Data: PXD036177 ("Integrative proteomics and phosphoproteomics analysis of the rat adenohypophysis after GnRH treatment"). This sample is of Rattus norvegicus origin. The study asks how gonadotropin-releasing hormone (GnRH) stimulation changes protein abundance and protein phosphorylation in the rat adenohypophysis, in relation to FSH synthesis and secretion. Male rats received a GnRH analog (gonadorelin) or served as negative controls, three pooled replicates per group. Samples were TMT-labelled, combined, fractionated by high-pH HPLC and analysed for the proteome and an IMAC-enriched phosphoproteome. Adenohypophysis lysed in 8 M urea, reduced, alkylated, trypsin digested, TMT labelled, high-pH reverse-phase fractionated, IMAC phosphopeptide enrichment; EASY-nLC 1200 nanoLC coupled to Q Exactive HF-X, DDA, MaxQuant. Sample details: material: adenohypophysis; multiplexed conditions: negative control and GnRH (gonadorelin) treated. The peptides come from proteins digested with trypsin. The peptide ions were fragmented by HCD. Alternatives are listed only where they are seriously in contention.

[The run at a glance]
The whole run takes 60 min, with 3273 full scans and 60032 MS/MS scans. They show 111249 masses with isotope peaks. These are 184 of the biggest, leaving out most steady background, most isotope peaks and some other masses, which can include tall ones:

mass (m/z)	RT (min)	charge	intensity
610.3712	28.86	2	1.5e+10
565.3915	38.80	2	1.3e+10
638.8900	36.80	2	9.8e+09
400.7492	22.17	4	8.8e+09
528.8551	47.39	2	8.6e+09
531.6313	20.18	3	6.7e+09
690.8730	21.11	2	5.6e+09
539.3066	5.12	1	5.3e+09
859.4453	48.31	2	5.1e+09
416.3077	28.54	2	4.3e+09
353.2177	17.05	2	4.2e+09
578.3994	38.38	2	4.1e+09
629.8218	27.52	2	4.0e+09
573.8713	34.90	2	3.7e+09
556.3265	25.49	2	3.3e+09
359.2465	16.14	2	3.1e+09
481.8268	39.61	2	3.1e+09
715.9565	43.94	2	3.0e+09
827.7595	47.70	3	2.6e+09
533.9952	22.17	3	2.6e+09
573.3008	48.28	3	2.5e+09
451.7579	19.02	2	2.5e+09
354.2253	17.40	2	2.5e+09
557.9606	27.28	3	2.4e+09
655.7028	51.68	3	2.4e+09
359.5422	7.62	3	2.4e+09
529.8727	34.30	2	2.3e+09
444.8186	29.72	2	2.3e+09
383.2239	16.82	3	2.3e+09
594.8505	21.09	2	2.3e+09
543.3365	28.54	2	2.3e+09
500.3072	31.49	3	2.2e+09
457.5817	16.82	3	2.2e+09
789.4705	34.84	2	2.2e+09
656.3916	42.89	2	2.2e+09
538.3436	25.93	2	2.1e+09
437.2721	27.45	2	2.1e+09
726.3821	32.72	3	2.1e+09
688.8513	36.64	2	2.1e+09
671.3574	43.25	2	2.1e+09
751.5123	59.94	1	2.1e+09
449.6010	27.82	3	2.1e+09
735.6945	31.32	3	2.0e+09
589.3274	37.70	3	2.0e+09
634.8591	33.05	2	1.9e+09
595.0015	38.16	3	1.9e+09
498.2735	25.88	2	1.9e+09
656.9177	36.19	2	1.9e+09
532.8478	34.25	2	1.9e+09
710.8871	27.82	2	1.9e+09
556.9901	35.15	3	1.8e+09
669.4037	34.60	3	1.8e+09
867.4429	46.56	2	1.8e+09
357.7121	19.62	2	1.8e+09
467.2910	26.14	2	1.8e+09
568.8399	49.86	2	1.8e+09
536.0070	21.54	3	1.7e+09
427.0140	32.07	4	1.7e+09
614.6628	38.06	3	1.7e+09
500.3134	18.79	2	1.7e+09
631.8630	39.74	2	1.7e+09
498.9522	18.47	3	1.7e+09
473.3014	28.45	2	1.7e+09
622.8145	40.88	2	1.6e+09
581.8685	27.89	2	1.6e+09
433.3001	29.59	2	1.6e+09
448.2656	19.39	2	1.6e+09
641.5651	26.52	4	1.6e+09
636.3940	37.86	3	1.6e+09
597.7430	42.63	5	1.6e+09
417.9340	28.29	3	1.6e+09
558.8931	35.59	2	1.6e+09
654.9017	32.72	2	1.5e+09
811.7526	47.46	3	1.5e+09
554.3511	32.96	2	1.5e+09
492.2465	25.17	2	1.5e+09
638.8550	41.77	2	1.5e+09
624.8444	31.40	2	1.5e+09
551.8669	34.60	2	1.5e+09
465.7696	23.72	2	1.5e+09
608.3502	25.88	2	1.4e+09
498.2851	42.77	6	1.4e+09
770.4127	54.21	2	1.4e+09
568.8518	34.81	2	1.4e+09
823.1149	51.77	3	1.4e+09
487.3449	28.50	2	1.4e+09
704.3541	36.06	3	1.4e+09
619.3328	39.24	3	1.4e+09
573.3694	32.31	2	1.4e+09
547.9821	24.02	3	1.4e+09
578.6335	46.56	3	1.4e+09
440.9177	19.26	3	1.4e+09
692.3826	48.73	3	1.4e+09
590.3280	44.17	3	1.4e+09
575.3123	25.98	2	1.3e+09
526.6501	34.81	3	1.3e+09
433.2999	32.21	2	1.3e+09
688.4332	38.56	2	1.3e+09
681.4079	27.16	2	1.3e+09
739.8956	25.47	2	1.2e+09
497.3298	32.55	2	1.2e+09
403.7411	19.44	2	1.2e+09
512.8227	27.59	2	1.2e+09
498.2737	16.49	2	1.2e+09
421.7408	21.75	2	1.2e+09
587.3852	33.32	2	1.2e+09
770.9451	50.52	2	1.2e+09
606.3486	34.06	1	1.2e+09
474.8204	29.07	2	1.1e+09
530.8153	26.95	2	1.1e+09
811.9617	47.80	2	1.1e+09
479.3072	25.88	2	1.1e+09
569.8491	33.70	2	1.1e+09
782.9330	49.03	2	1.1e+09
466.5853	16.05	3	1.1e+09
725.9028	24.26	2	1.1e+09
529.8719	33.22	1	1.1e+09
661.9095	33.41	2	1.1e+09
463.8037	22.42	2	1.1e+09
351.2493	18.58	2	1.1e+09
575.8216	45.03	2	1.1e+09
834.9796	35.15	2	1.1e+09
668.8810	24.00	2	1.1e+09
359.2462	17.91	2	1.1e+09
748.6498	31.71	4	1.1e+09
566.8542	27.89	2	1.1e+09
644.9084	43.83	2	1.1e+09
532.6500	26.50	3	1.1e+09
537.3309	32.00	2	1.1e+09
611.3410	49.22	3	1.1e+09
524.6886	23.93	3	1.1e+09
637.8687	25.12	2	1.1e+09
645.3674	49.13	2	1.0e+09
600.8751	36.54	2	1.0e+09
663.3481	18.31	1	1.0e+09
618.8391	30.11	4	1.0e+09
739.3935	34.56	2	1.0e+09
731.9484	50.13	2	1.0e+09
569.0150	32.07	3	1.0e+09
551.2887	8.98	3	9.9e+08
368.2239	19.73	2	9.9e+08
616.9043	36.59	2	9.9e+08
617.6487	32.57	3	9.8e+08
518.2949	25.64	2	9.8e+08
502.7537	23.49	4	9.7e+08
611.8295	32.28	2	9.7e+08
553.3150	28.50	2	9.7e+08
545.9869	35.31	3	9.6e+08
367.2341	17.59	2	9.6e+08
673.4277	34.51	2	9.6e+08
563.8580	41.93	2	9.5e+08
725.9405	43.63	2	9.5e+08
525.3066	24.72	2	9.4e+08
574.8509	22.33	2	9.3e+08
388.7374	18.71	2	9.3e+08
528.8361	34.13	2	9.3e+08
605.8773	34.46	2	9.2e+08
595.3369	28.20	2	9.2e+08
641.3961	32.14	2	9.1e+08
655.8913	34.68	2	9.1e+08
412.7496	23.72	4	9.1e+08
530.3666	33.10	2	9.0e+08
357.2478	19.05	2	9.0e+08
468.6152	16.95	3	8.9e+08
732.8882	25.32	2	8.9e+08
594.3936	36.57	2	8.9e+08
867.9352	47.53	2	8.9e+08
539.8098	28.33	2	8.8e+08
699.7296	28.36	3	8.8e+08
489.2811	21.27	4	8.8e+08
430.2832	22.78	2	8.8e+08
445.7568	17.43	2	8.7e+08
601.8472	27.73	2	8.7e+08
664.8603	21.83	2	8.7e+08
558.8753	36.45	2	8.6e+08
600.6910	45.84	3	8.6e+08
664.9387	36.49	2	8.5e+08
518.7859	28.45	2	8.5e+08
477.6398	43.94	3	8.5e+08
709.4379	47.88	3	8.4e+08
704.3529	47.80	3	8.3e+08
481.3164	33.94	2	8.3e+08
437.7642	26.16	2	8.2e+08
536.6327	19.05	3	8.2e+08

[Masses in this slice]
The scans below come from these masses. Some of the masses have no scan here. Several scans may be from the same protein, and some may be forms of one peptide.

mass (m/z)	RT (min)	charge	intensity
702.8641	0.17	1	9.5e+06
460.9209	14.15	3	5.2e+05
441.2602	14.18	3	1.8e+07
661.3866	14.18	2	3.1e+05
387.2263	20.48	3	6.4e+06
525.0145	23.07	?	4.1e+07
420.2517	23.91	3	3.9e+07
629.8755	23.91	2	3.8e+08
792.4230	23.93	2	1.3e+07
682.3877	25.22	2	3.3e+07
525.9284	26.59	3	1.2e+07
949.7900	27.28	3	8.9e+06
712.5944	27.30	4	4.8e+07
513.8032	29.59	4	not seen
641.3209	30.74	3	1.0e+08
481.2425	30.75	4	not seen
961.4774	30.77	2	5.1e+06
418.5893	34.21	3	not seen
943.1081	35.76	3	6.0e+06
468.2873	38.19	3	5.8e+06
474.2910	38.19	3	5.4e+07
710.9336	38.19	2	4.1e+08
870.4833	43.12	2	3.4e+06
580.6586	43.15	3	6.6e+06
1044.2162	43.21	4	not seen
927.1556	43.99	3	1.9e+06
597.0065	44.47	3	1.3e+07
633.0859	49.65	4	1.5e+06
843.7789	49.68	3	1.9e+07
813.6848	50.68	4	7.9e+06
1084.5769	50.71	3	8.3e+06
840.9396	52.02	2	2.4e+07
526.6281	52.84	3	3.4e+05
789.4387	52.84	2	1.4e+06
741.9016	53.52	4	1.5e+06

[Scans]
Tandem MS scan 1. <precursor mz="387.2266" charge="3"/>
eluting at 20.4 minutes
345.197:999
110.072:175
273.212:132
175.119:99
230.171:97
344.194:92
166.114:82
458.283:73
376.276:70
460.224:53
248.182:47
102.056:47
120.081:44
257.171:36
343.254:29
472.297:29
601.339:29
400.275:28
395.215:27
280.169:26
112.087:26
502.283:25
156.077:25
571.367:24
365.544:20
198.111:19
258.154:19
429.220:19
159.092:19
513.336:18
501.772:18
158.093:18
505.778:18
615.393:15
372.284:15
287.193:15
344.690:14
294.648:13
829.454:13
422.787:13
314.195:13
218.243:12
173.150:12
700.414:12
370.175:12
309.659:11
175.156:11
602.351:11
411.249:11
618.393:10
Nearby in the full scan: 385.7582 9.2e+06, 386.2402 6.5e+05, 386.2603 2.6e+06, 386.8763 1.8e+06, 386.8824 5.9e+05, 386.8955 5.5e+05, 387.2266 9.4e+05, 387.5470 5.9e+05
Interpretation: [TMT6plex]-LEEIDRR (0.70)
Labelled peaks: imm(E) = 102.056 | imm(R-NH3) = 112.087 | y(1)-NH3 = 158.093 | y(2)^2+ = 166.114 | y(1) = 175.119 | tag ion = 230.171 | y(4)^2+ = 280.169 | y(2)-NH3 = 314.195 | b(1) = 343.254 | y(5)^2+ = 344.690 | y(3)-NH3 = 429.220 | b(2) = 472.297 | b(3) = 601.339 | b(5) = 829.454

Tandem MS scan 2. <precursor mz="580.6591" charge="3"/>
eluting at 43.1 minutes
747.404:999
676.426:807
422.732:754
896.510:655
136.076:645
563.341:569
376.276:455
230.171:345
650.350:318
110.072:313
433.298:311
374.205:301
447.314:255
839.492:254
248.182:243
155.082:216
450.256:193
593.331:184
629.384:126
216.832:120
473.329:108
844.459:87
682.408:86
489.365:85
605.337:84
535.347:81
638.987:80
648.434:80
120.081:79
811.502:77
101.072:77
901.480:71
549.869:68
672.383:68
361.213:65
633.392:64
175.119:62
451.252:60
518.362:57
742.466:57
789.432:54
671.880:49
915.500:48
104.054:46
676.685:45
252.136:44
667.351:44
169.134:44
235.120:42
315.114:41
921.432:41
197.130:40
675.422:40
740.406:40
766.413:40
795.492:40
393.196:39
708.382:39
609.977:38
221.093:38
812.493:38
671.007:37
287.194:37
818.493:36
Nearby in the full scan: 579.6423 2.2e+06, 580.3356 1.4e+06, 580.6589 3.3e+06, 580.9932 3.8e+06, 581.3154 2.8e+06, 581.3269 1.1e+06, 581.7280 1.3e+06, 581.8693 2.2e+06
Interpretation: [TMT6plex]-GYLLYGPPGC[Carbamidomethyl]GK[TMT6plex] (0.99)
Labelled peaks: imm(Y) = 136.076 | int GP = 155.082 | int YG = 221.093 | tag ion = 230.171 | int GPP = 252.136 | b(1) = 287.194 | int PGC[Carbamidomethyl] = 315.114 | y(5)^2+ = 374.205 | y(1) = 376.276 | y(6)^2+ = 422.732 | y(2) = 433.298 | b(2) = 450.256 | a(3) = 535.347 | b(3) = 563.341 | y(3) = 593.331 | a(4) = 648.434 | y(4) = 650.350 | b(4) = 676.426 | y(5) = 747.404 | b(5) = 839.492 | y(6) = 844.459 | b(6) = 896.510 | y(7) = 901.480

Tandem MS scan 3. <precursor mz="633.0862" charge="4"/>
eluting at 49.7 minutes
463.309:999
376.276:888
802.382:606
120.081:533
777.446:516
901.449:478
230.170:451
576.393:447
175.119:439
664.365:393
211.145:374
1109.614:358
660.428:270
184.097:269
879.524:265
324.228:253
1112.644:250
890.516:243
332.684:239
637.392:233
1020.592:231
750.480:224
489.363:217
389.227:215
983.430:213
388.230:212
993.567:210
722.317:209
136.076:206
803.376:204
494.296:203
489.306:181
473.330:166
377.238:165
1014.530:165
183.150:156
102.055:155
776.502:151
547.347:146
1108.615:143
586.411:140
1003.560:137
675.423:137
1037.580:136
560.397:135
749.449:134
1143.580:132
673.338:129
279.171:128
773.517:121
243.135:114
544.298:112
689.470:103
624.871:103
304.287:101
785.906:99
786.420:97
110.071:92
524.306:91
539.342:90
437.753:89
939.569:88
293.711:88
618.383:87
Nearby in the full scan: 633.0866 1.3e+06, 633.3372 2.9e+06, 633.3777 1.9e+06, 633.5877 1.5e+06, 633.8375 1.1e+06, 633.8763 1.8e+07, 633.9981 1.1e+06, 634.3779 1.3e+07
Interpretation: [TMT6plex]-QGEEEVLEQGDFYSLLSK[TMT6plex] (0.99)
Labelled peaks: imm(E) = 102.055 | imm(F) = 120.081 | imm(Y) = 136.076 | tag ion = 230.170 | y(1) = 376.276 | y(2) = 463.309 | b(3) = 544.298 | y(3) = 576.393 | b(4) = 673.338 | y(4) = 689.470 | y(5) = 776.502 | b(5) = 802.382 | b(6) = 901.449 | y(6) = 939.569 | b(7) = 1014.530 | b(8) = 1143.580
Likely co-fragmented peptide: [TMT6plex]-FFLLENVR/2 at m/z 633.88, with y(1) = 175.119 | y(3) = 388.230 | b(2) = 524.306 | b(3) = 637.392 | b(4) = 750.480 | b(5) = 879.524 | y(7) = 890.516 | b(6) = 993.567

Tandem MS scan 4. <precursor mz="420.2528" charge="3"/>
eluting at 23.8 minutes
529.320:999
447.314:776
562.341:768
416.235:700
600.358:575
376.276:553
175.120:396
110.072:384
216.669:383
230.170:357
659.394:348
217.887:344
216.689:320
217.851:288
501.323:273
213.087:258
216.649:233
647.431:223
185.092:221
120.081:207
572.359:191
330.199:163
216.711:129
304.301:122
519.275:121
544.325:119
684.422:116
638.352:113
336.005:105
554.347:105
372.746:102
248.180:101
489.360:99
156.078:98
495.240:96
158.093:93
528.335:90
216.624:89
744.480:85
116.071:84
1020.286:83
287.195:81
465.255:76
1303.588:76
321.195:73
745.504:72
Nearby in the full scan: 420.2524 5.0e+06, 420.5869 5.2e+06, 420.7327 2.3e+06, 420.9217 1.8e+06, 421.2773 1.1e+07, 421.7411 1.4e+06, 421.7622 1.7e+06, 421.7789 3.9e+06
Interpretation: [TMT6plex]-GELAPDAK[TMT6plex] (0.99)
Labelled peaks: int PD-CO = 185.092 | int PD = 213.087 | tag ion = 230.170 | b(1) = 287.195 | y(4)-H2O^2+ = 321.195 | y(4)^2+ = 330.199 | y(1) = 376.276 | b(2) = 416.235 | y(2) = 447.314 | a(3) = 501.323 | b(3) = 529.320 | y(3) = 562.341 | a(4) = 572.359 | b(4) = 600.358 | y(4) = 659.394

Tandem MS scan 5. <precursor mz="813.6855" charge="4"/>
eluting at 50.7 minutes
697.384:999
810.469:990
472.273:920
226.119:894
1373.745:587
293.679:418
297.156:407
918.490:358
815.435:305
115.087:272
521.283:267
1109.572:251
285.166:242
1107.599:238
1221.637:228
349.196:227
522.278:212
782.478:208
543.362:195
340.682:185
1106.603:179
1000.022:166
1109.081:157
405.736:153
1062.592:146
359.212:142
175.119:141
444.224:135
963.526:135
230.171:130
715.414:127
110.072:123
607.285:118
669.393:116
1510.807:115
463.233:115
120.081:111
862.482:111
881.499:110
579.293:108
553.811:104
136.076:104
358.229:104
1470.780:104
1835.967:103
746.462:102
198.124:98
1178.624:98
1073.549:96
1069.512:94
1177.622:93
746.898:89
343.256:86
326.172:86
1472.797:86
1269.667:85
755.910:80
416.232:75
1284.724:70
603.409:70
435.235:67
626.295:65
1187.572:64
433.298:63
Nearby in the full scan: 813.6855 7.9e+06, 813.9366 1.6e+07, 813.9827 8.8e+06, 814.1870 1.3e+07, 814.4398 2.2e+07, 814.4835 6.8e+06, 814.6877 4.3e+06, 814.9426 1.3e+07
Interpretation: [TMT6plex]-QNPQLPQAFYPVEHPVDVTFGDILAAR (0.99)
Labelled peaks: imm(H) = 110.072 | imm(F) = 120.081 | imm(Y) = 136.076 | y(1) = 175.119 | int PQ-CO = 198.124 | int PQ = 226.119 | tag ion = 230.171 | int PQA = 297.156 | int PVE = 326.172 | b(1) = 358.229 | int PQAF = 444.224 | int PVEH = 463.233 | b(2) = 472.273 | y(5) = 543.362 | int PQAFY = 607.285 | a(4) = 669.393 | b(4) = 697.384 | y(7) = 715.414 | y(14)-H2O^2+ = 746.898 | y(14)^2+ = 755.910 | a(5) = 782.478 | b(5) = 810.469 | y(8) = 862.482 | y(17)^2+ = 918.490 | y(9) = 963.526 | y(18)^2+ = 1000.022 | y(10) = 1062.592 | y(19)^2+ = 1073.549 | y(20)^2+ = 1109.081 | y(11) = 1177.622 | y(11) M+1 = 1178.624 | y(22)^2+ = 1221.637 | y(23)-NH3^2+ = 1269.667 | y(13) = 1373.745 | y(14) = 1510.807 | y(17) = 1835.967

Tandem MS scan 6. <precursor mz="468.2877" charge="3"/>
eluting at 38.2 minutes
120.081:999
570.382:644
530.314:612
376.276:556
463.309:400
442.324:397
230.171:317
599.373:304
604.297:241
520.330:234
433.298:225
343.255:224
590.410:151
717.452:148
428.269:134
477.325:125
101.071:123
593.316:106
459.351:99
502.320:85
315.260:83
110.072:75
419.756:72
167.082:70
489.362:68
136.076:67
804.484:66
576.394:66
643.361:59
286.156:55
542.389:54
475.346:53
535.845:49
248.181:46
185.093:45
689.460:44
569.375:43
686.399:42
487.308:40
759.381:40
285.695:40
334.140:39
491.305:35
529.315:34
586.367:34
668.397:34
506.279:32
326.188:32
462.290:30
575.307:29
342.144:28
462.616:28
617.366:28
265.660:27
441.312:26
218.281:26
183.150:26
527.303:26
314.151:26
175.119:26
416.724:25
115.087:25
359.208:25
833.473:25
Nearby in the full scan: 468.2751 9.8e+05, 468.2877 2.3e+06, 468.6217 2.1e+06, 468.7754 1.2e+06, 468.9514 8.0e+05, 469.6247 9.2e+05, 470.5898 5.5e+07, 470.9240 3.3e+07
Interpretation: [TMT6plex]-IVQFSPS[Dehydrated]GK[TMT6plex] (0.70)
Labelled peaks: imm(Q) = 101.071 | imm(F) = 120.081 | int PS[Dehydrated] = 167.082 | int SP = 185.093 | tag ion = 230.171 | a(1) = 315.260 | b(1) = 343.255 | y(1) = 376.276 | y(2) = 433.298 | b(2) = 442.324 | p-NH3^3+ = 462.616 | y(3) = 502.320 | a(3) = 542.389 | b(3) = 570.382 | y(4) = 599.373 | y(5)-H2O = 668.397 | y(5) = 686.399 | a(4) = 689.460 | b(4) = 717.452 | b(5) = 804.484 | y(6) = 833.473

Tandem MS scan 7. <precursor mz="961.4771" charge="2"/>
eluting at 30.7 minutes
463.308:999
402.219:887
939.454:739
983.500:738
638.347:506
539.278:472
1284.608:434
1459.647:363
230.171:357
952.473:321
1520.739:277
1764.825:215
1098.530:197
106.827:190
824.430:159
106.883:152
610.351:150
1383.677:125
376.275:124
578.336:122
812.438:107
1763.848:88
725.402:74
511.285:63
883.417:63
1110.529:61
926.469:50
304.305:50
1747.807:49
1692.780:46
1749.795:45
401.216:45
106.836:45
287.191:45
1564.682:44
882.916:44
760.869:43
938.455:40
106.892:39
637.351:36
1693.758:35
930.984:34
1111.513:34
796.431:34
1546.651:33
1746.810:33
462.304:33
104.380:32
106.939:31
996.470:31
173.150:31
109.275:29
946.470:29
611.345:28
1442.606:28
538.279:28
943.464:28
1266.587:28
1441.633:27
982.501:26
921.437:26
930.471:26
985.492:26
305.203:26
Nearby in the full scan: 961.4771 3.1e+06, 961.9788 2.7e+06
Interpretation: [TMT6plex]-GDHVWDGNSFDSK[TMT6plex] (0.99)
Labelled peaks: tag ion = 230.171 | b(1) = 287.191 | y(1) = 376.275 | b(2) = 402.219 | y(2) = 463.308 | a(3) = 511.285 | b(3) = 539.278 | y(3) = 578.336 | a(4) = 610.351 | b(4) = 638.347 | y(4) = 725.402 | y(11)^2+ = 760.869 | a(5) = 796.431 | y(5) = 812.438 | b(5) = 824.430 | b(6)-H2O = 921.437 | y(6) = 926.469 | b(6) = 939.454 | p-H2O^2+ = 952.473 | y(7) = 983.500 | b(7) = 996.470 | y(8) = 1098.530 | b(8) = 1110.529 | y(9)-H2O = 1266.587 | y(9) = 1284.608 | y(10) = 1383.677 | b(11)-H2O = 1441.633 | b(11)-NH3 = 1442.606 | b(11) = 1459.647 | y(11) = 1520.739

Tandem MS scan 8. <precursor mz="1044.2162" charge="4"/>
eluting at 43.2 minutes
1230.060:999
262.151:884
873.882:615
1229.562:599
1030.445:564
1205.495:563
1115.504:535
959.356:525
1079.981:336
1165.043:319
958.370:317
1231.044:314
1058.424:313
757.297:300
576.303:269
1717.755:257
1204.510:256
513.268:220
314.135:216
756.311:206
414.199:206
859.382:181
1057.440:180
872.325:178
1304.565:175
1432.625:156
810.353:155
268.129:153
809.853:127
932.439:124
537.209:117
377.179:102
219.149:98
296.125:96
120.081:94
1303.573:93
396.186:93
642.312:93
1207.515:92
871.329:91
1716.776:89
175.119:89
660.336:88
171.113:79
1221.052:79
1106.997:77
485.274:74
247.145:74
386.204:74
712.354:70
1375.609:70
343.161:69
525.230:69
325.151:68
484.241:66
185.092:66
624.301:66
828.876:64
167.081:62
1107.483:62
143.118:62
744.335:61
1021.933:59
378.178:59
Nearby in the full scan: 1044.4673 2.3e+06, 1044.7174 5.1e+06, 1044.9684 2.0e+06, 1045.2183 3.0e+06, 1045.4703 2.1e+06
Interpretation: [TMT6plex]-SMQPGSDQNHFC[Carbamidomethyl]QPTDVAVEPSTGAVFVSDGYC[Carbamidomethyl]NSR (0.90)
Labelled peaks: imm(F) = 120.081 | int VA-CO = 143.118 | int PS-H2O = 167.081 | int VA = 171.113 | y(1) = 175.119 | int PS = 185.092 | int VF-CO = 219.149 | int VF = 247.145 | y(2) = 262.151 | int PTD-H2O = 296.125 | int PTD = 314.135 | int PSTG = 343.161 | int PSTGA = 414.199 | int PTDVA = 484.241 | int PSTGAV = 513.268 | b(3) = 576.303 | y(6) = 756.311 | b(12)^2+ = 809.853 | b(12)^2+ M+1 = 810.353 | b(13)^2+ = 873.882 | b(7) = 932.439 | y(8) = 958.370 | b(16)-NH3^2+ = 1021.933 | b(16)^2+ = 1030.445 | y(9) = 1057.440 | b(17)^2+ = 1079.981 | b(18)^2+ = 1115.504 | b(19)^2+ = 1165.043 | y(10) = 1204.510 | b(20)-NH3^2+ = 1221.052 | b(20)^2+ = 1229.562 | b(20)^2+ M+1 = 1230.060 | y(11) = 1303.573 | y(16) = 1716.776

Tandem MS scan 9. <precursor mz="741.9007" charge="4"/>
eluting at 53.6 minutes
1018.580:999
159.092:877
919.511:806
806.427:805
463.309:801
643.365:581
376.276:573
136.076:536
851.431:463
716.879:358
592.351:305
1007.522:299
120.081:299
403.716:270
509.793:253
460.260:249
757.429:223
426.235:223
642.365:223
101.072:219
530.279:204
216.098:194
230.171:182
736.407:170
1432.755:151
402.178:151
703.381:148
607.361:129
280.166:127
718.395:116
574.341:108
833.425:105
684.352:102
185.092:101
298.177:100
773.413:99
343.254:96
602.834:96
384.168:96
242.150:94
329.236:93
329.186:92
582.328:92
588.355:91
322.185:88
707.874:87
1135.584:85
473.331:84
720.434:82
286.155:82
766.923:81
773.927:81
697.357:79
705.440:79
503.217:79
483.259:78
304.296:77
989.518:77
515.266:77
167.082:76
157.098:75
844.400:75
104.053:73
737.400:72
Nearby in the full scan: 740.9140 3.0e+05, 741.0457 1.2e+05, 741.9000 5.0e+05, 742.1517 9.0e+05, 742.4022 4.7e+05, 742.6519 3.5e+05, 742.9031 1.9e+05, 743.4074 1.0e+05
Interpretation: [TMT6plex]-LREVMSQMDLTDIYRTFYPK[TMT6plex] (0.50)
Labelled peaks: imm(Q) = 101.072 | imm(M) = 104.053 | imm(F) = 120.081 | imm(Y) = 136.076 | tag ion = 230.171 | b(1) = 343.254 | y(1) = 376.276 | y(2) = 473.331 | b(8)^2+ = 602.834 | b(10)-H2O^2+ = 707.874 | b(10)^2+ = 716.879 | p-H2O^4+ = 737.400 | y(10)^2+ = 766.923 | b(10) = 1432.755

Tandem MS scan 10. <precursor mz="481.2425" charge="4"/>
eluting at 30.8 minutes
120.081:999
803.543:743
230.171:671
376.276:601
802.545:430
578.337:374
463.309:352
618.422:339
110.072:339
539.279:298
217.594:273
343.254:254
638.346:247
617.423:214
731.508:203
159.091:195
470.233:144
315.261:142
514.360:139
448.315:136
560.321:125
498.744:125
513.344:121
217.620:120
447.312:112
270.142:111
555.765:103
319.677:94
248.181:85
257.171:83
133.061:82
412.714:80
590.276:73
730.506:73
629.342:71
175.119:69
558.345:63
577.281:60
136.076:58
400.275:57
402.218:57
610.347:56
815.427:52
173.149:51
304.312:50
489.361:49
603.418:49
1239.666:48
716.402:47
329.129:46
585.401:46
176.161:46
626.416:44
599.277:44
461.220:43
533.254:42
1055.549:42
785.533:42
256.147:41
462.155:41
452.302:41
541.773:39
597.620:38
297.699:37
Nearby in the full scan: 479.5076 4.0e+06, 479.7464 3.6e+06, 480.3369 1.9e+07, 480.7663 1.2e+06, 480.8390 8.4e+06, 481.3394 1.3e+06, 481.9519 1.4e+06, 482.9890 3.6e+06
Same neutral mass as scan 7, at another charge and at about the same time. Shared peaks include scan 7's b(2), b(3), b(4), y(1), y(2) and y(3).
Interpretation: [TMT6plex]-GDHVWDGNSFDSK[TMT6plex] (0.99)
Labelled peaks: imm(H) = 110.072 | imm(F) = 120.081 | imm(W) = 159.091 | tag ion = 230.171 | b(3)^2+ = 270.142 | b(4)^2+ = 319.677 | y(1) = 376.276 | b(2) = 402.218 | b(5)^2+ = 412.714 | b(6)-H2O^2+ = 461.220 | y(2) = 463.309 | b(6)^2+ = 470.233 | b(7)^2+ = 498.744 | b(3) = 539.279 | b(8)^2+ = 555.765 | y(3)-H2O = 560.321 | y(3) = 578.337 | b(9)-H2O^2+ = 590.276 | b(9)^2+ = 599.277 | b(4) = 638.346

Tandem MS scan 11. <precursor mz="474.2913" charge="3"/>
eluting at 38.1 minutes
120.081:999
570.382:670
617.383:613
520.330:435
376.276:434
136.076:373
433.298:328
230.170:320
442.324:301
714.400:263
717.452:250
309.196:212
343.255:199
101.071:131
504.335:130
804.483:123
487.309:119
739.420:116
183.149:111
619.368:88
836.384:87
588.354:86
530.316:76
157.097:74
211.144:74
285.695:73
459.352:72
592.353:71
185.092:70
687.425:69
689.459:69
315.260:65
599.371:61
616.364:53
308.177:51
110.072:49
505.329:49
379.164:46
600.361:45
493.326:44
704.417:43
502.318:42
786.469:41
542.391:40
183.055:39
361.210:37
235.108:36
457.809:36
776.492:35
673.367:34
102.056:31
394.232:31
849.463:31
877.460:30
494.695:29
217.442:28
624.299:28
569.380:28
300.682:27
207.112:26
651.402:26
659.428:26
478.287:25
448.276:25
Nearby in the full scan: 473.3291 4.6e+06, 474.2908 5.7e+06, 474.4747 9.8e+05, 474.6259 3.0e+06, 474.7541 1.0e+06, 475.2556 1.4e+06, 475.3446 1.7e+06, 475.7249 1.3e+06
Interpretation: [TMT6plex]-IVQFSPSGK[TMT6plex] (0.99)
Labelled peaks: imm(Q) = 101.071 | imm(F) = 120.081 | int SP-CO = 157.097 | int SP = 185.092 | int FS-CO = 207.112 | tag ion = 230.170 | int FS = 235.108 | y(4)-NH3^2+ = 300.682 | y(4)^2+ = 309.196 | a(1) = 315.260 | b(1) = 343.255 | y(1) = 376.276 | y(2) = 433.298 | b(2) = 442.324 | y(3)-H2O = 502.318 | y(3) = 520.330 | a(3) = 542.391 | b(3) = 570.382 | y(4)-H2O = 599.371 | y(4)-NH3 = 600.361 | y(4) = 617.383 | a(4) = 689.459 | y(5) = 704.417 | b(4) = 717.452 | a(5) = 776.492 | b(5)-H2O = 786.469 | b(5) = 804.483

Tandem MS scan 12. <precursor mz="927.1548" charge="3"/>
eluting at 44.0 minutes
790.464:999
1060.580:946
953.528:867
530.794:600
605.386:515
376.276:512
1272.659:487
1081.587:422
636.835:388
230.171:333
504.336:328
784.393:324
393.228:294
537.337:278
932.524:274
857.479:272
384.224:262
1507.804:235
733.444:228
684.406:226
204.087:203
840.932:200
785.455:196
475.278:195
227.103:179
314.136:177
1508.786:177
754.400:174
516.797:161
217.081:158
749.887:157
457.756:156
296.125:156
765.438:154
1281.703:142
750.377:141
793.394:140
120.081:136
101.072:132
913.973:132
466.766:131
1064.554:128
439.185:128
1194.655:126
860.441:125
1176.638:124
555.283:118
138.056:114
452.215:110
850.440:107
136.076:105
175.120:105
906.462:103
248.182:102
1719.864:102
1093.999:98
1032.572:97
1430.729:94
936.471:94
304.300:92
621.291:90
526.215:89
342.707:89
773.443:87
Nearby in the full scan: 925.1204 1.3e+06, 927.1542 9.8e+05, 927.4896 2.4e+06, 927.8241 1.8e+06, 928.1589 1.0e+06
Interpretation: [TMT6plex]-VAHFTFQPDPESLQYGQTQK[TMT6plex] (0.99)
Labelled peaks: imm(Q) = 101.072 | imm(F) = 120.081 | imm(Y) = 136.076 | int ES = 217.081 | int PE = 227.103 | tag ion = 230.171 | int PES-H2O = 296.125 | int PES = 314.136 | b(4)^2+ = 342.707 | y(1) = 376.276 | b(5)-H2O^2+ = 384.224 | b(5)^2+ = 393.228 | int PDPE = 439.185 | b(6)-H2O^2+ = 457.756 | b(6)^2+ = 466.766 | y(2) = 504.336 | int PDPES = 526.215 | b(7)^2+ = 530.794 | b(3) = 537.337 | int PESLQ = 555.283 | y(3) = 605.386 | b(9)^2+ = 636.835 | b(4) = 684.406 | y(4) = 733.444 | b(11)^2+ = 749.887 | y(11)^2+ = 754.400 | y(5)-NH3 = 773.443 | b(12)-H2O^2+ = 784.393 | b(5) = 785.455 | y(5) = 790.464 | b(12)^2+ = 793.394 | b(13)-H2O^2+ = 840.932 | y(13)^2+ = 860.441 | b(14)^2+ = 913.973 | b(6) = 932.524 | y(6) = 953.528 | b(7) = 1060.580 | y(7)-NH3 = 1064.554 | y(7) = 1081.587 | b(9) = 1272.659 | y(9) = 1281.703 | y(11) = 1507.804 | y(13) = 1719.864

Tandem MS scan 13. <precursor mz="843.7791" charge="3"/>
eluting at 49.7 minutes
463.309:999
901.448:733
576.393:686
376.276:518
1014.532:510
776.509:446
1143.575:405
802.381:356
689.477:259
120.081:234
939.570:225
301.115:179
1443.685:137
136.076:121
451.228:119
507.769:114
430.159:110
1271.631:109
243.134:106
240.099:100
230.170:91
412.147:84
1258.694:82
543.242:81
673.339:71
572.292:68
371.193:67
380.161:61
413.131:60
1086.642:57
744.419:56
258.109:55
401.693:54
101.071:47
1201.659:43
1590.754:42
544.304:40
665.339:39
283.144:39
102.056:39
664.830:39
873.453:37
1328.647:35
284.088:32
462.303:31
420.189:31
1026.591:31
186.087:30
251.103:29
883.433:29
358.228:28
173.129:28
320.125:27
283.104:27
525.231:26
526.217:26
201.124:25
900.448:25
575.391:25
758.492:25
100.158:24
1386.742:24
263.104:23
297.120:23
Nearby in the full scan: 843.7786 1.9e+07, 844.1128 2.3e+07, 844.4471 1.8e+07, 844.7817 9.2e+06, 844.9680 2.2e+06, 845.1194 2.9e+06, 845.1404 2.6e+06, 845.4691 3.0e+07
The same neutral mass as scan 3, in a different charge state and at about the same time. Shared peaks include that scan's b(7), b(8), y(1), y(2), y(3), y(4), y(5) and y(6).
Interpretation: [TMT6plex]-QGEEEVLEQGDFYSLLSK[TMT6plex] (0.99)
Labelled peaks: imm(Q) = 101.071 | imm(E) = 102.056 | imm(F) = 120.081 | imm(Y) = 136.076 | int SL-CO = 173.129 | int QG = 186.087 | int SL = 201.124 | tag ion = 230.170 | int EQ-H2O = 240.099 | int LE = 243.134 | int YS = 251.103 | int EQ = 258.109 | int DF = 263.104 | int QGD = 301.115 | int GDF = 320.125 | b(1) = 358.228 | int LEQ = 371.193 | y(1) = 376.276 | int EQGD = 430.159 | y(2) = 463.309 | y(3) = 576.393 | b(4) = 673.339 | y(4) = 689.477 | y(5)-H2O = 758.492 | y(5) = 776.509 | b(5) = 802.381 | a(6) = 873.453 | b(6)-H2O = 883.433 | b(6) = 901.448 | y(6) = 939.570 | b(7) = 1014.532 | y(7) = 1086.642 | b(8) = 1143.575 | y(8) = 1201.659 | y(9) = 1258.694 | b(9) = 1271.631 | b(10) = 1328.647 | y(10) = 1386.742 | b(11) = 1443.685 | b(12) = 1590.754

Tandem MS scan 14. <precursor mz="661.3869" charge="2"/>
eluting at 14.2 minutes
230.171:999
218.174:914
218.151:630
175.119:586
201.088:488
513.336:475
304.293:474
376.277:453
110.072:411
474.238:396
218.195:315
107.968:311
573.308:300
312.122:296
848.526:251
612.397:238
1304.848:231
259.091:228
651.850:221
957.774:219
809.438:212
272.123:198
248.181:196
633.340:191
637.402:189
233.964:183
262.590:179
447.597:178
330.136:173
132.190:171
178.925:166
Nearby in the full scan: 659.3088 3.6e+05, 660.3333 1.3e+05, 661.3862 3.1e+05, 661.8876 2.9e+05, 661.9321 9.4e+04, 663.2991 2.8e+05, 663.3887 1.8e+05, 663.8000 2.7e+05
Interpretation: [TMT6plex]-EDVHVHK[TMT6plex] (0.98)
Labelled peaks: imm(H) = 110.072 | tag ion = 230.171 | y(1) = 376.277 | b(2) = 474.238 | y(2) = 513.336 | b(3) = 573.308 | y(3) = 612.397 | b(5) = 809.438 | y(5) = 848.526

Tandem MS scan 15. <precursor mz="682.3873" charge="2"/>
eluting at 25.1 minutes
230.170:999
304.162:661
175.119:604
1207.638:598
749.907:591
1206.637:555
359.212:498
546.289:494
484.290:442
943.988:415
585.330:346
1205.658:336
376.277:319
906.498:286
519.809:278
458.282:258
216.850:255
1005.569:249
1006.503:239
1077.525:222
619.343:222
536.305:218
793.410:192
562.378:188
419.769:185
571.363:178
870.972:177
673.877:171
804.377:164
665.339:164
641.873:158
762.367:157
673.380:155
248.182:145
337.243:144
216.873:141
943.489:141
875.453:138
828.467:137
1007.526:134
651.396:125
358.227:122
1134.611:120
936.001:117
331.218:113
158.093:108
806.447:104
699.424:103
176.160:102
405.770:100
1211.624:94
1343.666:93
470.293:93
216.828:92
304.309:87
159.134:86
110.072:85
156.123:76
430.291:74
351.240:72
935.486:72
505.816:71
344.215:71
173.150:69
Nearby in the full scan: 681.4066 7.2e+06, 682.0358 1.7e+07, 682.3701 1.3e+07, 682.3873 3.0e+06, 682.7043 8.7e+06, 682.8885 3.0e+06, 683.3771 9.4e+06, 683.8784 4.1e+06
Interpretation: [TMT6plex]-EVLQEC[Carbamidomethyl]K[TMT6plex] (0.99)
Labelled peaks: tag ion = 230.170 | a(1) = 331.218 | b(1) = 359.212 | y(1) = 376.277 | a(2) = 430.291 | b(2) = 458.282 | y(2) = 536.305 | b(3) = 571.363 | y(3) = 665.339 | p-H2O^2+ = 673.380 | p-NH3^2+ = 673.877 | b(4) = 699.424 | y(4) = 793.410 | b(5) = 828.467 | y(5) = 906.498 | y(6) = 1005.569
Likely co-fragmented peptide: [TMT6plex]-NK[TMT6plex]HEAMITDLEER/3 at m/z 682.04, with y(1) = 175.119 | y(2) = 304.162 | y(4) = 546.289 | y(6) = 762.367 | y(7) = 875.453 | y(9) = 1077.525

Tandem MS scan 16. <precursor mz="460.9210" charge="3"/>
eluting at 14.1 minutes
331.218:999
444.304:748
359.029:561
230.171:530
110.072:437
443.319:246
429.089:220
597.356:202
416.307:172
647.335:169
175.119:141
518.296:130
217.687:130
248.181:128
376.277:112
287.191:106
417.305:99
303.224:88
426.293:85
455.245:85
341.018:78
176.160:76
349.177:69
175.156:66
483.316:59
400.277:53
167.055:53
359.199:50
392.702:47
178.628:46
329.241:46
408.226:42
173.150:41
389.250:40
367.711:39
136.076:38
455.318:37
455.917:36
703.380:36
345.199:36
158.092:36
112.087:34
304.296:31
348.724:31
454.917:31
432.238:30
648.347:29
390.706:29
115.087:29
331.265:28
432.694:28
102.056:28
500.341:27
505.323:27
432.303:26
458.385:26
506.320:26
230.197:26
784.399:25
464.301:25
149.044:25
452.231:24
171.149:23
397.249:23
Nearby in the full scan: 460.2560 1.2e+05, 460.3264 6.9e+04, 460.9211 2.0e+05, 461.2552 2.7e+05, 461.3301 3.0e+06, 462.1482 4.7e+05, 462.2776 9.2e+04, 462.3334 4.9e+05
Interpretation: [TMT6plex]-GPVNHEELTR (0.99)
Labelled peaks: imm(E) = 102.056 | imm(H) = 110.072 | imm(R-NH3) = 112.087 | y(1)-NH3 = 158.092 | y(1) = 175.119 | tag ion = 230.171 | b(1) = 287.191 | b(5)-NH3^2+ = 359.199 | b(5)^2+ = 367.711 | y(3) = 389.250 | y(6)^2+ = 392.702 | b(6)^2+ = 432.238 | p-H2O^3+ = 454.917 | p-NH3^3+ = 455.245 | a(3) = 455.318 | b(3) = 483.316 | y(4) = 518.296 | b(4) = 597.356 | y(5) = 647.335 | y(6) = 784.399

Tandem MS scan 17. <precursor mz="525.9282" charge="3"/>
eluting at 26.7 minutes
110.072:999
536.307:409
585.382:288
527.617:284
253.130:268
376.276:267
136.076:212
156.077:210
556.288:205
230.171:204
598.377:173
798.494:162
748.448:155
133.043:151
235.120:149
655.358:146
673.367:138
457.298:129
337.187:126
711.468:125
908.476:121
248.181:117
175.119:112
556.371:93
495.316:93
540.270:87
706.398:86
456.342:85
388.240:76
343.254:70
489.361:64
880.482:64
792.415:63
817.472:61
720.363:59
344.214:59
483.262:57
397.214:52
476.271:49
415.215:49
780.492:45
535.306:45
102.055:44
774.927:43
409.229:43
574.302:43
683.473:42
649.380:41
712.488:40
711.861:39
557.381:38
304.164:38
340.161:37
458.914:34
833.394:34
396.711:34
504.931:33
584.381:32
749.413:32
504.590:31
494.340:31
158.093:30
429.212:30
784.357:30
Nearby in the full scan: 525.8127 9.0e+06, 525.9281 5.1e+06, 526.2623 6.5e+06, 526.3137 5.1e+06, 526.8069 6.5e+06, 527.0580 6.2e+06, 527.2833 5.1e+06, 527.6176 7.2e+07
Interpretation: [TMT6plex]-M[Oxidation]YPM[Oxidation]HVFAYR (0.98)
Labelled peaks: imm(H) = 110.072 | imm(Y) = 136.076 | y(1)-NH3 = 158.093 | y(1) = 175.119 | tag ion = 230.171 | y(6)^2+ = 396.711 | b(2)-CH4SO = 476.271 | b(2) = 540.270 | y(4) = 556.288 | y(5) = 655.358 | b(4)-CH4SO = 720.363 | b(4) = 784.357 | y(6) = 792.415

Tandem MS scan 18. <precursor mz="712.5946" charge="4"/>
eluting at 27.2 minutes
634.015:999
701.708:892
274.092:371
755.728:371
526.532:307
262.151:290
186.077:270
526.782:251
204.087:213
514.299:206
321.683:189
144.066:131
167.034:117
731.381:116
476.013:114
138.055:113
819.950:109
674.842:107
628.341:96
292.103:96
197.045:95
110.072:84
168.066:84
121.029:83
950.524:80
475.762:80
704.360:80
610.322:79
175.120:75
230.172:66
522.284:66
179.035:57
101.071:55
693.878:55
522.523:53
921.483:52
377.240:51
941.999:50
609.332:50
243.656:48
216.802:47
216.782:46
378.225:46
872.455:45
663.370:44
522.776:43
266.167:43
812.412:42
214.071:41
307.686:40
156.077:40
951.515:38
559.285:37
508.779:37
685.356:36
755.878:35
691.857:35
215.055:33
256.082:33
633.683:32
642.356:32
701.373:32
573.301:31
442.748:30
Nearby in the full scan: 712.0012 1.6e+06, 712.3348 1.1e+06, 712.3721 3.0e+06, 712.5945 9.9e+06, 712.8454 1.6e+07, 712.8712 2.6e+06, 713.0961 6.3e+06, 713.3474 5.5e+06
Interpretation: [TMT6plex]-FHQLESTLRPAESR and O-linked sugar of composition HexNAc1Hex1NeuAc2 (+947.323 Da), position not fixed by the fragments (0.90)
Labelled peaks: imm(Q) = 101.071 | imm(H) = 110.072 | ox HexNAc fragment = 138.055 | ox HexNAc fragment = 144.066 | ox HexNAc-2H2O = 168.066 | y(1) = 175.120 | ox HexNAc-H2O = 186.077 | ox HexNAc = 204.087 | tag ion = 230.172 | y(2) = 262.151 | ox NeuAc-H2O = 274.092 | ox NeuAc = 292.103 | b(3)^2+ = 321.683 | b(1) = 377.240 | b(4)^2+ = 378.225 | b(5)^2+ = 442.748 | Y0^4+ = 475.762 | Y0^4+ M+1 = 476.013 | y(9)^2+ = 508.779 | b(2) = 514.299 | Y1^4+ = 526.532 | Y1^4+ M+1 = 526.782 | y(5) = 559.285 | y(10)^2+ = 573.301 | Y0^3+ = 634.015 | b(3) = 642.356 | y(12)-NH3^2+ = 685.356 | y(12)^2+ = 693.878 | Y1^3+ = 701.708 | b(12)^2+ = 819.950 | Y0^2+ = 950.524

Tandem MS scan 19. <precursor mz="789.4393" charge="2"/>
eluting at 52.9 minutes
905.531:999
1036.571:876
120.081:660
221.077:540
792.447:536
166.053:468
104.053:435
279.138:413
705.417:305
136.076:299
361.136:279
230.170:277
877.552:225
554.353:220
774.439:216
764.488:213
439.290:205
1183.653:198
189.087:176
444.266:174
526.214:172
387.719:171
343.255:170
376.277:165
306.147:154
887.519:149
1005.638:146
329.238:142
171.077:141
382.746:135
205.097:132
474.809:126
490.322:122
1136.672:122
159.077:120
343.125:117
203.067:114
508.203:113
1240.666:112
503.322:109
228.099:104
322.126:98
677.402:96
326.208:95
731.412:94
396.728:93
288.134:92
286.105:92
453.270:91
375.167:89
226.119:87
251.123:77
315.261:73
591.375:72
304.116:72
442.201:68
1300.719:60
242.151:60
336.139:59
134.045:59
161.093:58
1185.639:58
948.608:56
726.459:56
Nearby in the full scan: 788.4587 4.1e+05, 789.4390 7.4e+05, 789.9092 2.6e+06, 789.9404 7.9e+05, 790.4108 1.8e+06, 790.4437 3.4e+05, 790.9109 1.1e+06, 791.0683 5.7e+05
Interpretation: [TMT6plex]-VPQPLIAGMYLM[Oxidation] (0.99)
Labelled peaks: imm(M) = 104.053 | imm(Y) = 136.076 | y(1) = 166.053 | tag ion = 230.170 | int IAG = 242.151 | y(2) = 279.138 | b(1) = 329.238 | y(3) = 442.201 | b(3) = 554.353 | b(5) = 764.488 | b(7) = 948.608 | b(8) = 1005.638 | b(9) = 1136.672 | y(11)-CH4SO = 1185.639

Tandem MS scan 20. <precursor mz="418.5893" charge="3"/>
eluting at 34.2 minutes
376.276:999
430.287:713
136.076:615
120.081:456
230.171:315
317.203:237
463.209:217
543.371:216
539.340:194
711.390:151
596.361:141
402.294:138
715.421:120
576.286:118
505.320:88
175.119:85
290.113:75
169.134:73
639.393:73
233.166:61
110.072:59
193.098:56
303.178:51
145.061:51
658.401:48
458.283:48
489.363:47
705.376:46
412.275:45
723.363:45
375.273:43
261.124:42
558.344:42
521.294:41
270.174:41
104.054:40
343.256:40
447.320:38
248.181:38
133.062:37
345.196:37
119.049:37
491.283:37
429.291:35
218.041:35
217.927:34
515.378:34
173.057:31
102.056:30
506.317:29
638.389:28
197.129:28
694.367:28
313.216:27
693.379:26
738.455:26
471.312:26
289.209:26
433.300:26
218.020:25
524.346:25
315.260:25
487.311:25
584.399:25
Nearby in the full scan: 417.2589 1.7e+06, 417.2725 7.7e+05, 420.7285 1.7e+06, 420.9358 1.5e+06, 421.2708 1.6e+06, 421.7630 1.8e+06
Interpretation: [TMT6plex]-LSLDYGK[TMT6plex] (0.90)
Labelled peaks: imm(Y) = 136.076 | tag ion = 230.171 | a(1) = 315.260 | b(1) = 343.256 | y(1) = 376.276 | a(2) = 402.294 | b(2)-H2O = 412.275 | b(2) = 430.287 | y(2) = 433.300 | a(3) = 515.378 | b(3) = 543.371 | y(3) = 596.361 | b(4) = 658.401 | y(4)-H2O = 693.379 | y(4)-NH3 = 694.367 | y(4) = 711.390

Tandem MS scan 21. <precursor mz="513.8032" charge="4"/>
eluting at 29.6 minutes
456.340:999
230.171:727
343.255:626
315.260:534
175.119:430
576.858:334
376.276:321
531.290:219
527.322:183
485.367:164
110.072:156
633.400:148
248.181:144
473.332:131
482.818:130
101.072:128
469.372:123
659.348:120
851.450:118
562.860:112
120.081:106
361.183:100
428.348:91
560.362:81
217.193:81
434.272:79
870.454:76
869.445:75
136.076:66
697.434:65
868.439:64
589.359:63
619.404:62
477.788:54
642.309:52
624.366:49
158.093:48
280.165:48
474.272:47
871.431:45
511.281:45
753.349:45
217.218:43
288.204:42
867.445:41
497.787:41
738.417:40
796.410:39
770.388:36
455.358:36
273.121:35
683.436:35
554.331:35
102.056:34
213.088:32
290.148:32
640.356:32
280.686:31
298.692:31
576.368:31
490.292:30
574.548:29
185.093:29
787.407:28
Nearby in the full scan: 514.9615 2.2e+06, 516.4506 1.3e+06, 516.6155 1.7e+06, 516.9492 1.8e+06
Interpretation: [TMT6plex]-RRPLDSVVLQQGLADR (0.99)
Labelled peaks: imm(Q) = 101.072 | y(1)-NH3 = 158.093 | y(1) = 175.119 | tag ion = 230.171 | y(2)-NH3 = 273.121 | y(2) = 290.148 | y(3) = 361.183 | b(5)^2+ = 434.272 | y(4) = 474.272 | b(6)^2+ = 477.788 | b(7)^2+ = 527.322 | y(5) = 531.290 | b(8)^2+ = 576.858 | b(9)^2+ = 633.400 | y(6) = 659.348 | b(10)^2+ = 697.434 | y(7)-NH3 = 770.388 | y(7) = 787.407

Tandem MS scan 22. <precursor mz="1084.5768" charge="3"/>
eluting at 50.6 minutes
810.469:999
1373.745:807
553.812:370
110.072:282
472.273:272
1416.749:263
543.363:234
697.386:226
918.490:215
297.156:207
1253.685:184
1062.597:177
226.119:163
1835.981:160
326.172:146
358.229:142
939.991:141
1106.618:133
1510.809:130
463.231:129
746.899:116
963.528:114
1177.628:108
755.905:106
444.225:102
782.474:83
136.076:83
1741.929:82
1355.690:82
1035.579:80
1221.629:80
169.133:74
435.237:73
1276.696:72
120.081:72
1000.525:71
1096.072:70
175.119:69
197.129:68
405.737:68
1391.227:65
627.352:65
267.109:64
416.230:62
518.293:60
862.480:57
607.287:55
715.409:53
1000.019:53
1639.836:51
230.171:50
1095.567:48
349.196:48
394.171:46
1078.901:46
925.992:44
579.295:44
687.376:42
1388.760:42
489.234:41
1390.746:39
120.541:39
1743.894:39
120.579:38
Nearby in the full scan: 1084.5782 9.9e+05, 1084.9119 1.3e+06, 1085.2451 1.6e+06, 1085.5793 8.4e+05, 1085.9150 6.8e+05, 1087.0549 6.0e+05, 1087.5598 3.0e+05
Same neutral mass as scan 5, at another charge and at about the same time. Recurring here: scan 5's y(11), y(13), y(14), y(14)^2+, y(17), y(17)^2+, y(18)^2+ and y(22)^2+.
Interpretation: [TMT6plex]-QNPQLPQAFYPVEHPVDVTFGDILAAR (0.99)
Labelled peaks: imm(H) = 110.072 | imm(F) = 120.081 | imm(Y) = 136.076 | int PV-CO = 169.133 | y(1) = 175.119 | int PV = 197.129 | int PQ = 226.119 | tag ion = 230.171 | int EH = 267.109 | int PQA = 297.156 | int PVE = 326.172 | b(1) = 358.229 | int PQAF = 444.225 | int PVEH = 463.231 | b(2) = 472.273 | int YPVE = 489.234 | y(5) = 543.363 | int PQAFY = 607.287 | y(13)^2+ = 687.376 | b(4) = 697.386 | y(7) = 715.409 | y(14)-H2O^2+ = 746.899 | y(14)^2+ = 755.905 | a(5) = 782.474 | b(5) = 810.469 | y(8) = 862.480 | y(17)^2+ = 918.490 | b(14)^2+ = 939.991 | y(9) = 963.528 | y(18)^2+ = 1000.019 | y(18)^2+ M+1 = 1000.525 | b(7) = 1035.579 | y(10) = 1062.597 | p-NH3^3+ = 1078.901 | b(17)^2+ = 1095.567 | b(17)^2+ M+1 = 1096.072 | b(8) = 1106.618 | y(11) = 1177.628 | y(22)^2+ = 1221.629 | b(9) = 1253.685 | y(12) = 1276.696 | y(13) = 1373.745 | a(10) = 1388.760 | b(10) = 1416.749 | y(14) = 1510.809 | y(15) = 1639.836 | b(13) = 1741.929 | y(17) = 1835.981

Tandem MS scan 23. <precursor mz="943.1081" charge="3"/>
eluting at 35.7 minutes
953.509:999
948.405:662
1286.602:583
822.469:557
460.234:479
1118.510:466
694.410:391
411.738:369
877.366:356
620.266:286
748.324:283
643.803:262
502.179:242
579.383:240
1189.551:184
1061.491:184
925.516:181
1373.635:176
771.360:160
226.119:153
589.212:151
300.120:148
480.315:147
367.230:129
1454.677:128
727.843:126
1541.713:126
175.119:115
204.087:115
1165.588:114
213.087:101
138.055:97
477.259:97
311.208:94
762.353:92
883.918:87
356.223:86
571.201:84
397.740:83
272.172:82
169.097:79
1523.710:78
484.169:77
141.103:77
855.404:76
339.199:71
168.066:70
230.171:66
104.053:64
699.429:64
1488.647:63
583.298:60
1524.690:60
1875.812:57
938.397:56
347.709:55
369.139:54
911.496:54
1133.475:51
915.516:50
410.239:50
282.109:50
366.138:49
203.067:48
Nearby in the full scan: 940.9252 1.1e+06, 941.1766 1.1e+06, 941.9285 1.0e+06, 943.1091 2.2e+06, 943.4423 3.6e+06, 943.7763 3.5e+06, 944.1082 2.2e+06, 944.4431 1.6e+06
Interpretation: [TMT6plex]-HLVDQMPDSSDSPAGLAEQC[Carbamidomethyl]PGMR (0.99)
Labelled peaks: imm(M) = 104.053 | int PA-CO = 141.103 | int PA = 169.097 | y(1) = 175.119 | int DS = 203.067 | int PD = 213.087 | int PAG = 226.119 | tag ion = 230.171 | int PDS-H2O = 282.109 | int PDS = 300.120 | b(4)^2+ = 347.709 | b(1) = 367.230 | int PAGLA = 410.239 | b(5)^2+ = 411.738 | y(4) = 460.234 | b(6)^2+ = 477.259 | b(2) = 480.315 | int PDSSD = 502.179 | b(3) = 579.383 | b(8)^2+ = 583.298 | int PDSSDS = 589.212 | y(5) = 620.266 | y(12)^2+ = 643.803 | b(4) = 694.410 | b(11)^2+ = 727.843 | y(6) = 748.324 | b(12)-H2O^2+ = 762.353 | b(12)^2+ = 771.360 | b(5) = 822.469 | b(14)^2+ = 855.404 | y(7) = 877.366 | b(15)^2+ = 883.918 | a(6) = 925.516 | y(8) = 948.405 | b(6) = 953.509 | y(9) = 1061.491 | y(10) = 1118.510 | b(8) = 1165.588 | y(11) = 1189.551 | y(12) = 1286.602 | y(13) = 1373.635 | b(11) = 1454.677 | y(14) = 1488.647 | b(12)-H2O = 1523.710 | b(12)-NH3 = 1524.690 | b(12) = 1541.713

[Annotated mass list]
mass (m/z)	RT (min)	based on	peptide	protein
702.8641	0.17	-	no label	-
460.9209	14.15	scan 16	[TMT6plex]-GPVNHEELTR	Cdkn1b
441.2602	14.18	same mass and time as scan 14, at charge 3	[TMT6plex]-EDVHVHK[TMT6plex]	Pam
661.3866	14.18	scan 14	[TMT6plex]-EDVHVHK[TMT6plex]	Pam
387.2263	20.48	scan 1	[TMT6plex]-LEEIDRR (uncertain)	-
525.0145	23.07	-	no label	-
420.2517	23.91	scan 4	[TMT6plex]-GELAPDAK[TMT6plex]	Lgals1
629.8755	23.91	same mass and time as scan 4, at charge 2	[TMT6plex]-GELAPDAK[TMT6plex]	Lgals1
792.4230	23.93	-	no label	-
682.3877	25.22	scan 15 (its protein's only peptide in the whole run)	[TMT6plex]-EVLQEC[Carbamidomethyl]K[TMT6plex]	Dr1 (rests on one peptide)
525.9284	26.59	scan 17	[TMT6plex]-M[Oxidation]YPM[Oxidation]HVFAYR	Pam
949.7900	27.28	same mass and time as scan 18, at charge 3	[TMT6plex]-FHQLESTLRPAESR, carrying O-linked sugar of composition HexNAc1Hex1NeuAc2 (+947.323 Da) at an undetermined site	Pam
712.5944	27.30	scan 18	[TMT6plex]-FHQLESTLRPAESR plus O-linked sugar of composition HexNAc1Hex1NeuAc2 (+947.323 Da), site not determined	Pam
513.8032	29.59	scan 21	[TMT6plex]-RRPLDSVVLQQGLADR	Bcs1l
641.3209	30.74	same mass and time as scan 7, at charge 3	[TMT6plex]-GDHVWDGNSFDSK[TMT6plex]	Pam
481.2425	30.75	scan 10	[TMT6plex]-GDHVWDGNSFDSK[TMT6plex]	Pam
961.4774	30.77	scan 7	[TMT6plex]-GDHVWDGNSFDSK[TMT6plex]	Pam
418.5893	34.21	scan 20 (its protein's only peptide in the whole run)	[TMT6plex]-LSLDYGK[TMT6plex]	Tuba8 (rests on one peptide)
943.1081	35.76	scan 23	[TMT6plex]-HLVDQMPDSSDSPAGLAEQC[Carbamidomethyl]PGMR	Cdkn1b
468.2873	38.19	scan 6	[TMT6plex]-IVQFSPS[Dehydrated]GK[TMT6plex] (uncertain)	Pam, if the peptide is right
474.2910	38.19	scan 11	[TMT6plex]-IVQFSPSGK[TMT6plex]	Pam
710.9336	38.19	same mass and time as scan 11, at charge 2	[TMT6plex]-IVQFSPSGK[TMT6plex]	Pam
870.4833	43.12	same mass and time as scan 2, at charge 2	[TMT6plex]-GYLLYGPPGC[Carbamidomethyl]GK[TMT6plex]	Bcs1l
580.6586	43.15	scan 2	[TMT6plex]-GYLLYGPPGC[Carbamidomethyl]GK[TMT6plex]	Bcs1l
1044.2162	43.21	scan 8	[TMT6plex]-SMQPGSDQNHFC[Carbamidomethyl]QPTDVAVEPSTGAVFVSDGYC[Carbamidomethyl]NSR	Pam
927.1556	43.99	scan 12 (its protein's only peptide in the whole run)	[TMT6plex]-VAHFTFQPDPESLQYGQTQK[TMT6plex]	Bckdhb (rests on one peptide)
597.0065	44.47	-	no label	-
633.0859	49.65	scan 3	[TMT6plex]-QGEEEVLEQGDFYSLLSK[TMT6plex]	Pam
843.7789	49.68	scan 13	[TMT6plex]-QGEEEVLEQGDFYSLLSK[TMT6plex]	Pam
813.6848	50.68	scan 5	[TMT6plex]-QNPQLPQAFYPVEHPVDVTFGDILAAR	Pam
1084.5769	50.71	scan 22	[TMT6plex]-QNPQLPQAFYPVEHPVDVTFGDILAAR	Pam
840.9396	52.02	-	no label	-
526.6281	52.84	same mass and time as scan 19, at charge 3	[TMT6plex]-VPQPLIAGMYLM[Oxidation]	Pam
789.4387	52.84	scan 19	[TMT6plex]-VPQPLIAGMYLM[Oxidation]	Pam
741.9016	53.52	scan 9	[TMT6plex]-LREVMSQMDLTDIYRTFYPK[TMT6plex] (uncertain)	LINE-1 retrotransposable element ORF1 protein (Q6TXE2), if the peptide is right

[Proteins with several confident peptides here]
- Scans 2 and 21: 2 peptides of Mitochondrial chaperone BCS1 (Bcs1l, A6JVV4). These scans cover residues 185-200 and 225-236 of its 418 residues.
- Scans 3, 5, 7, 8, 10, 11, 13, 14, 17, 18, 19 and 22: 9 peptides of Peptidylglycine alpha-amidating monooxygenase (Pam, P14925). These scans cover residues 196-207, 231-240, 266-292, 384-401, 407-413, 466-479, 534-546 and 623-667 of its 976 residues. Scan 6 may belong here too.
- Scans 16 and 23: 2 peptides of Cyclin-dependent kinase inhibitor 1B (Cdkn1b, A0ABK0LCD0). These scans cover residues 49-58 and 144-167 of its 212 residues.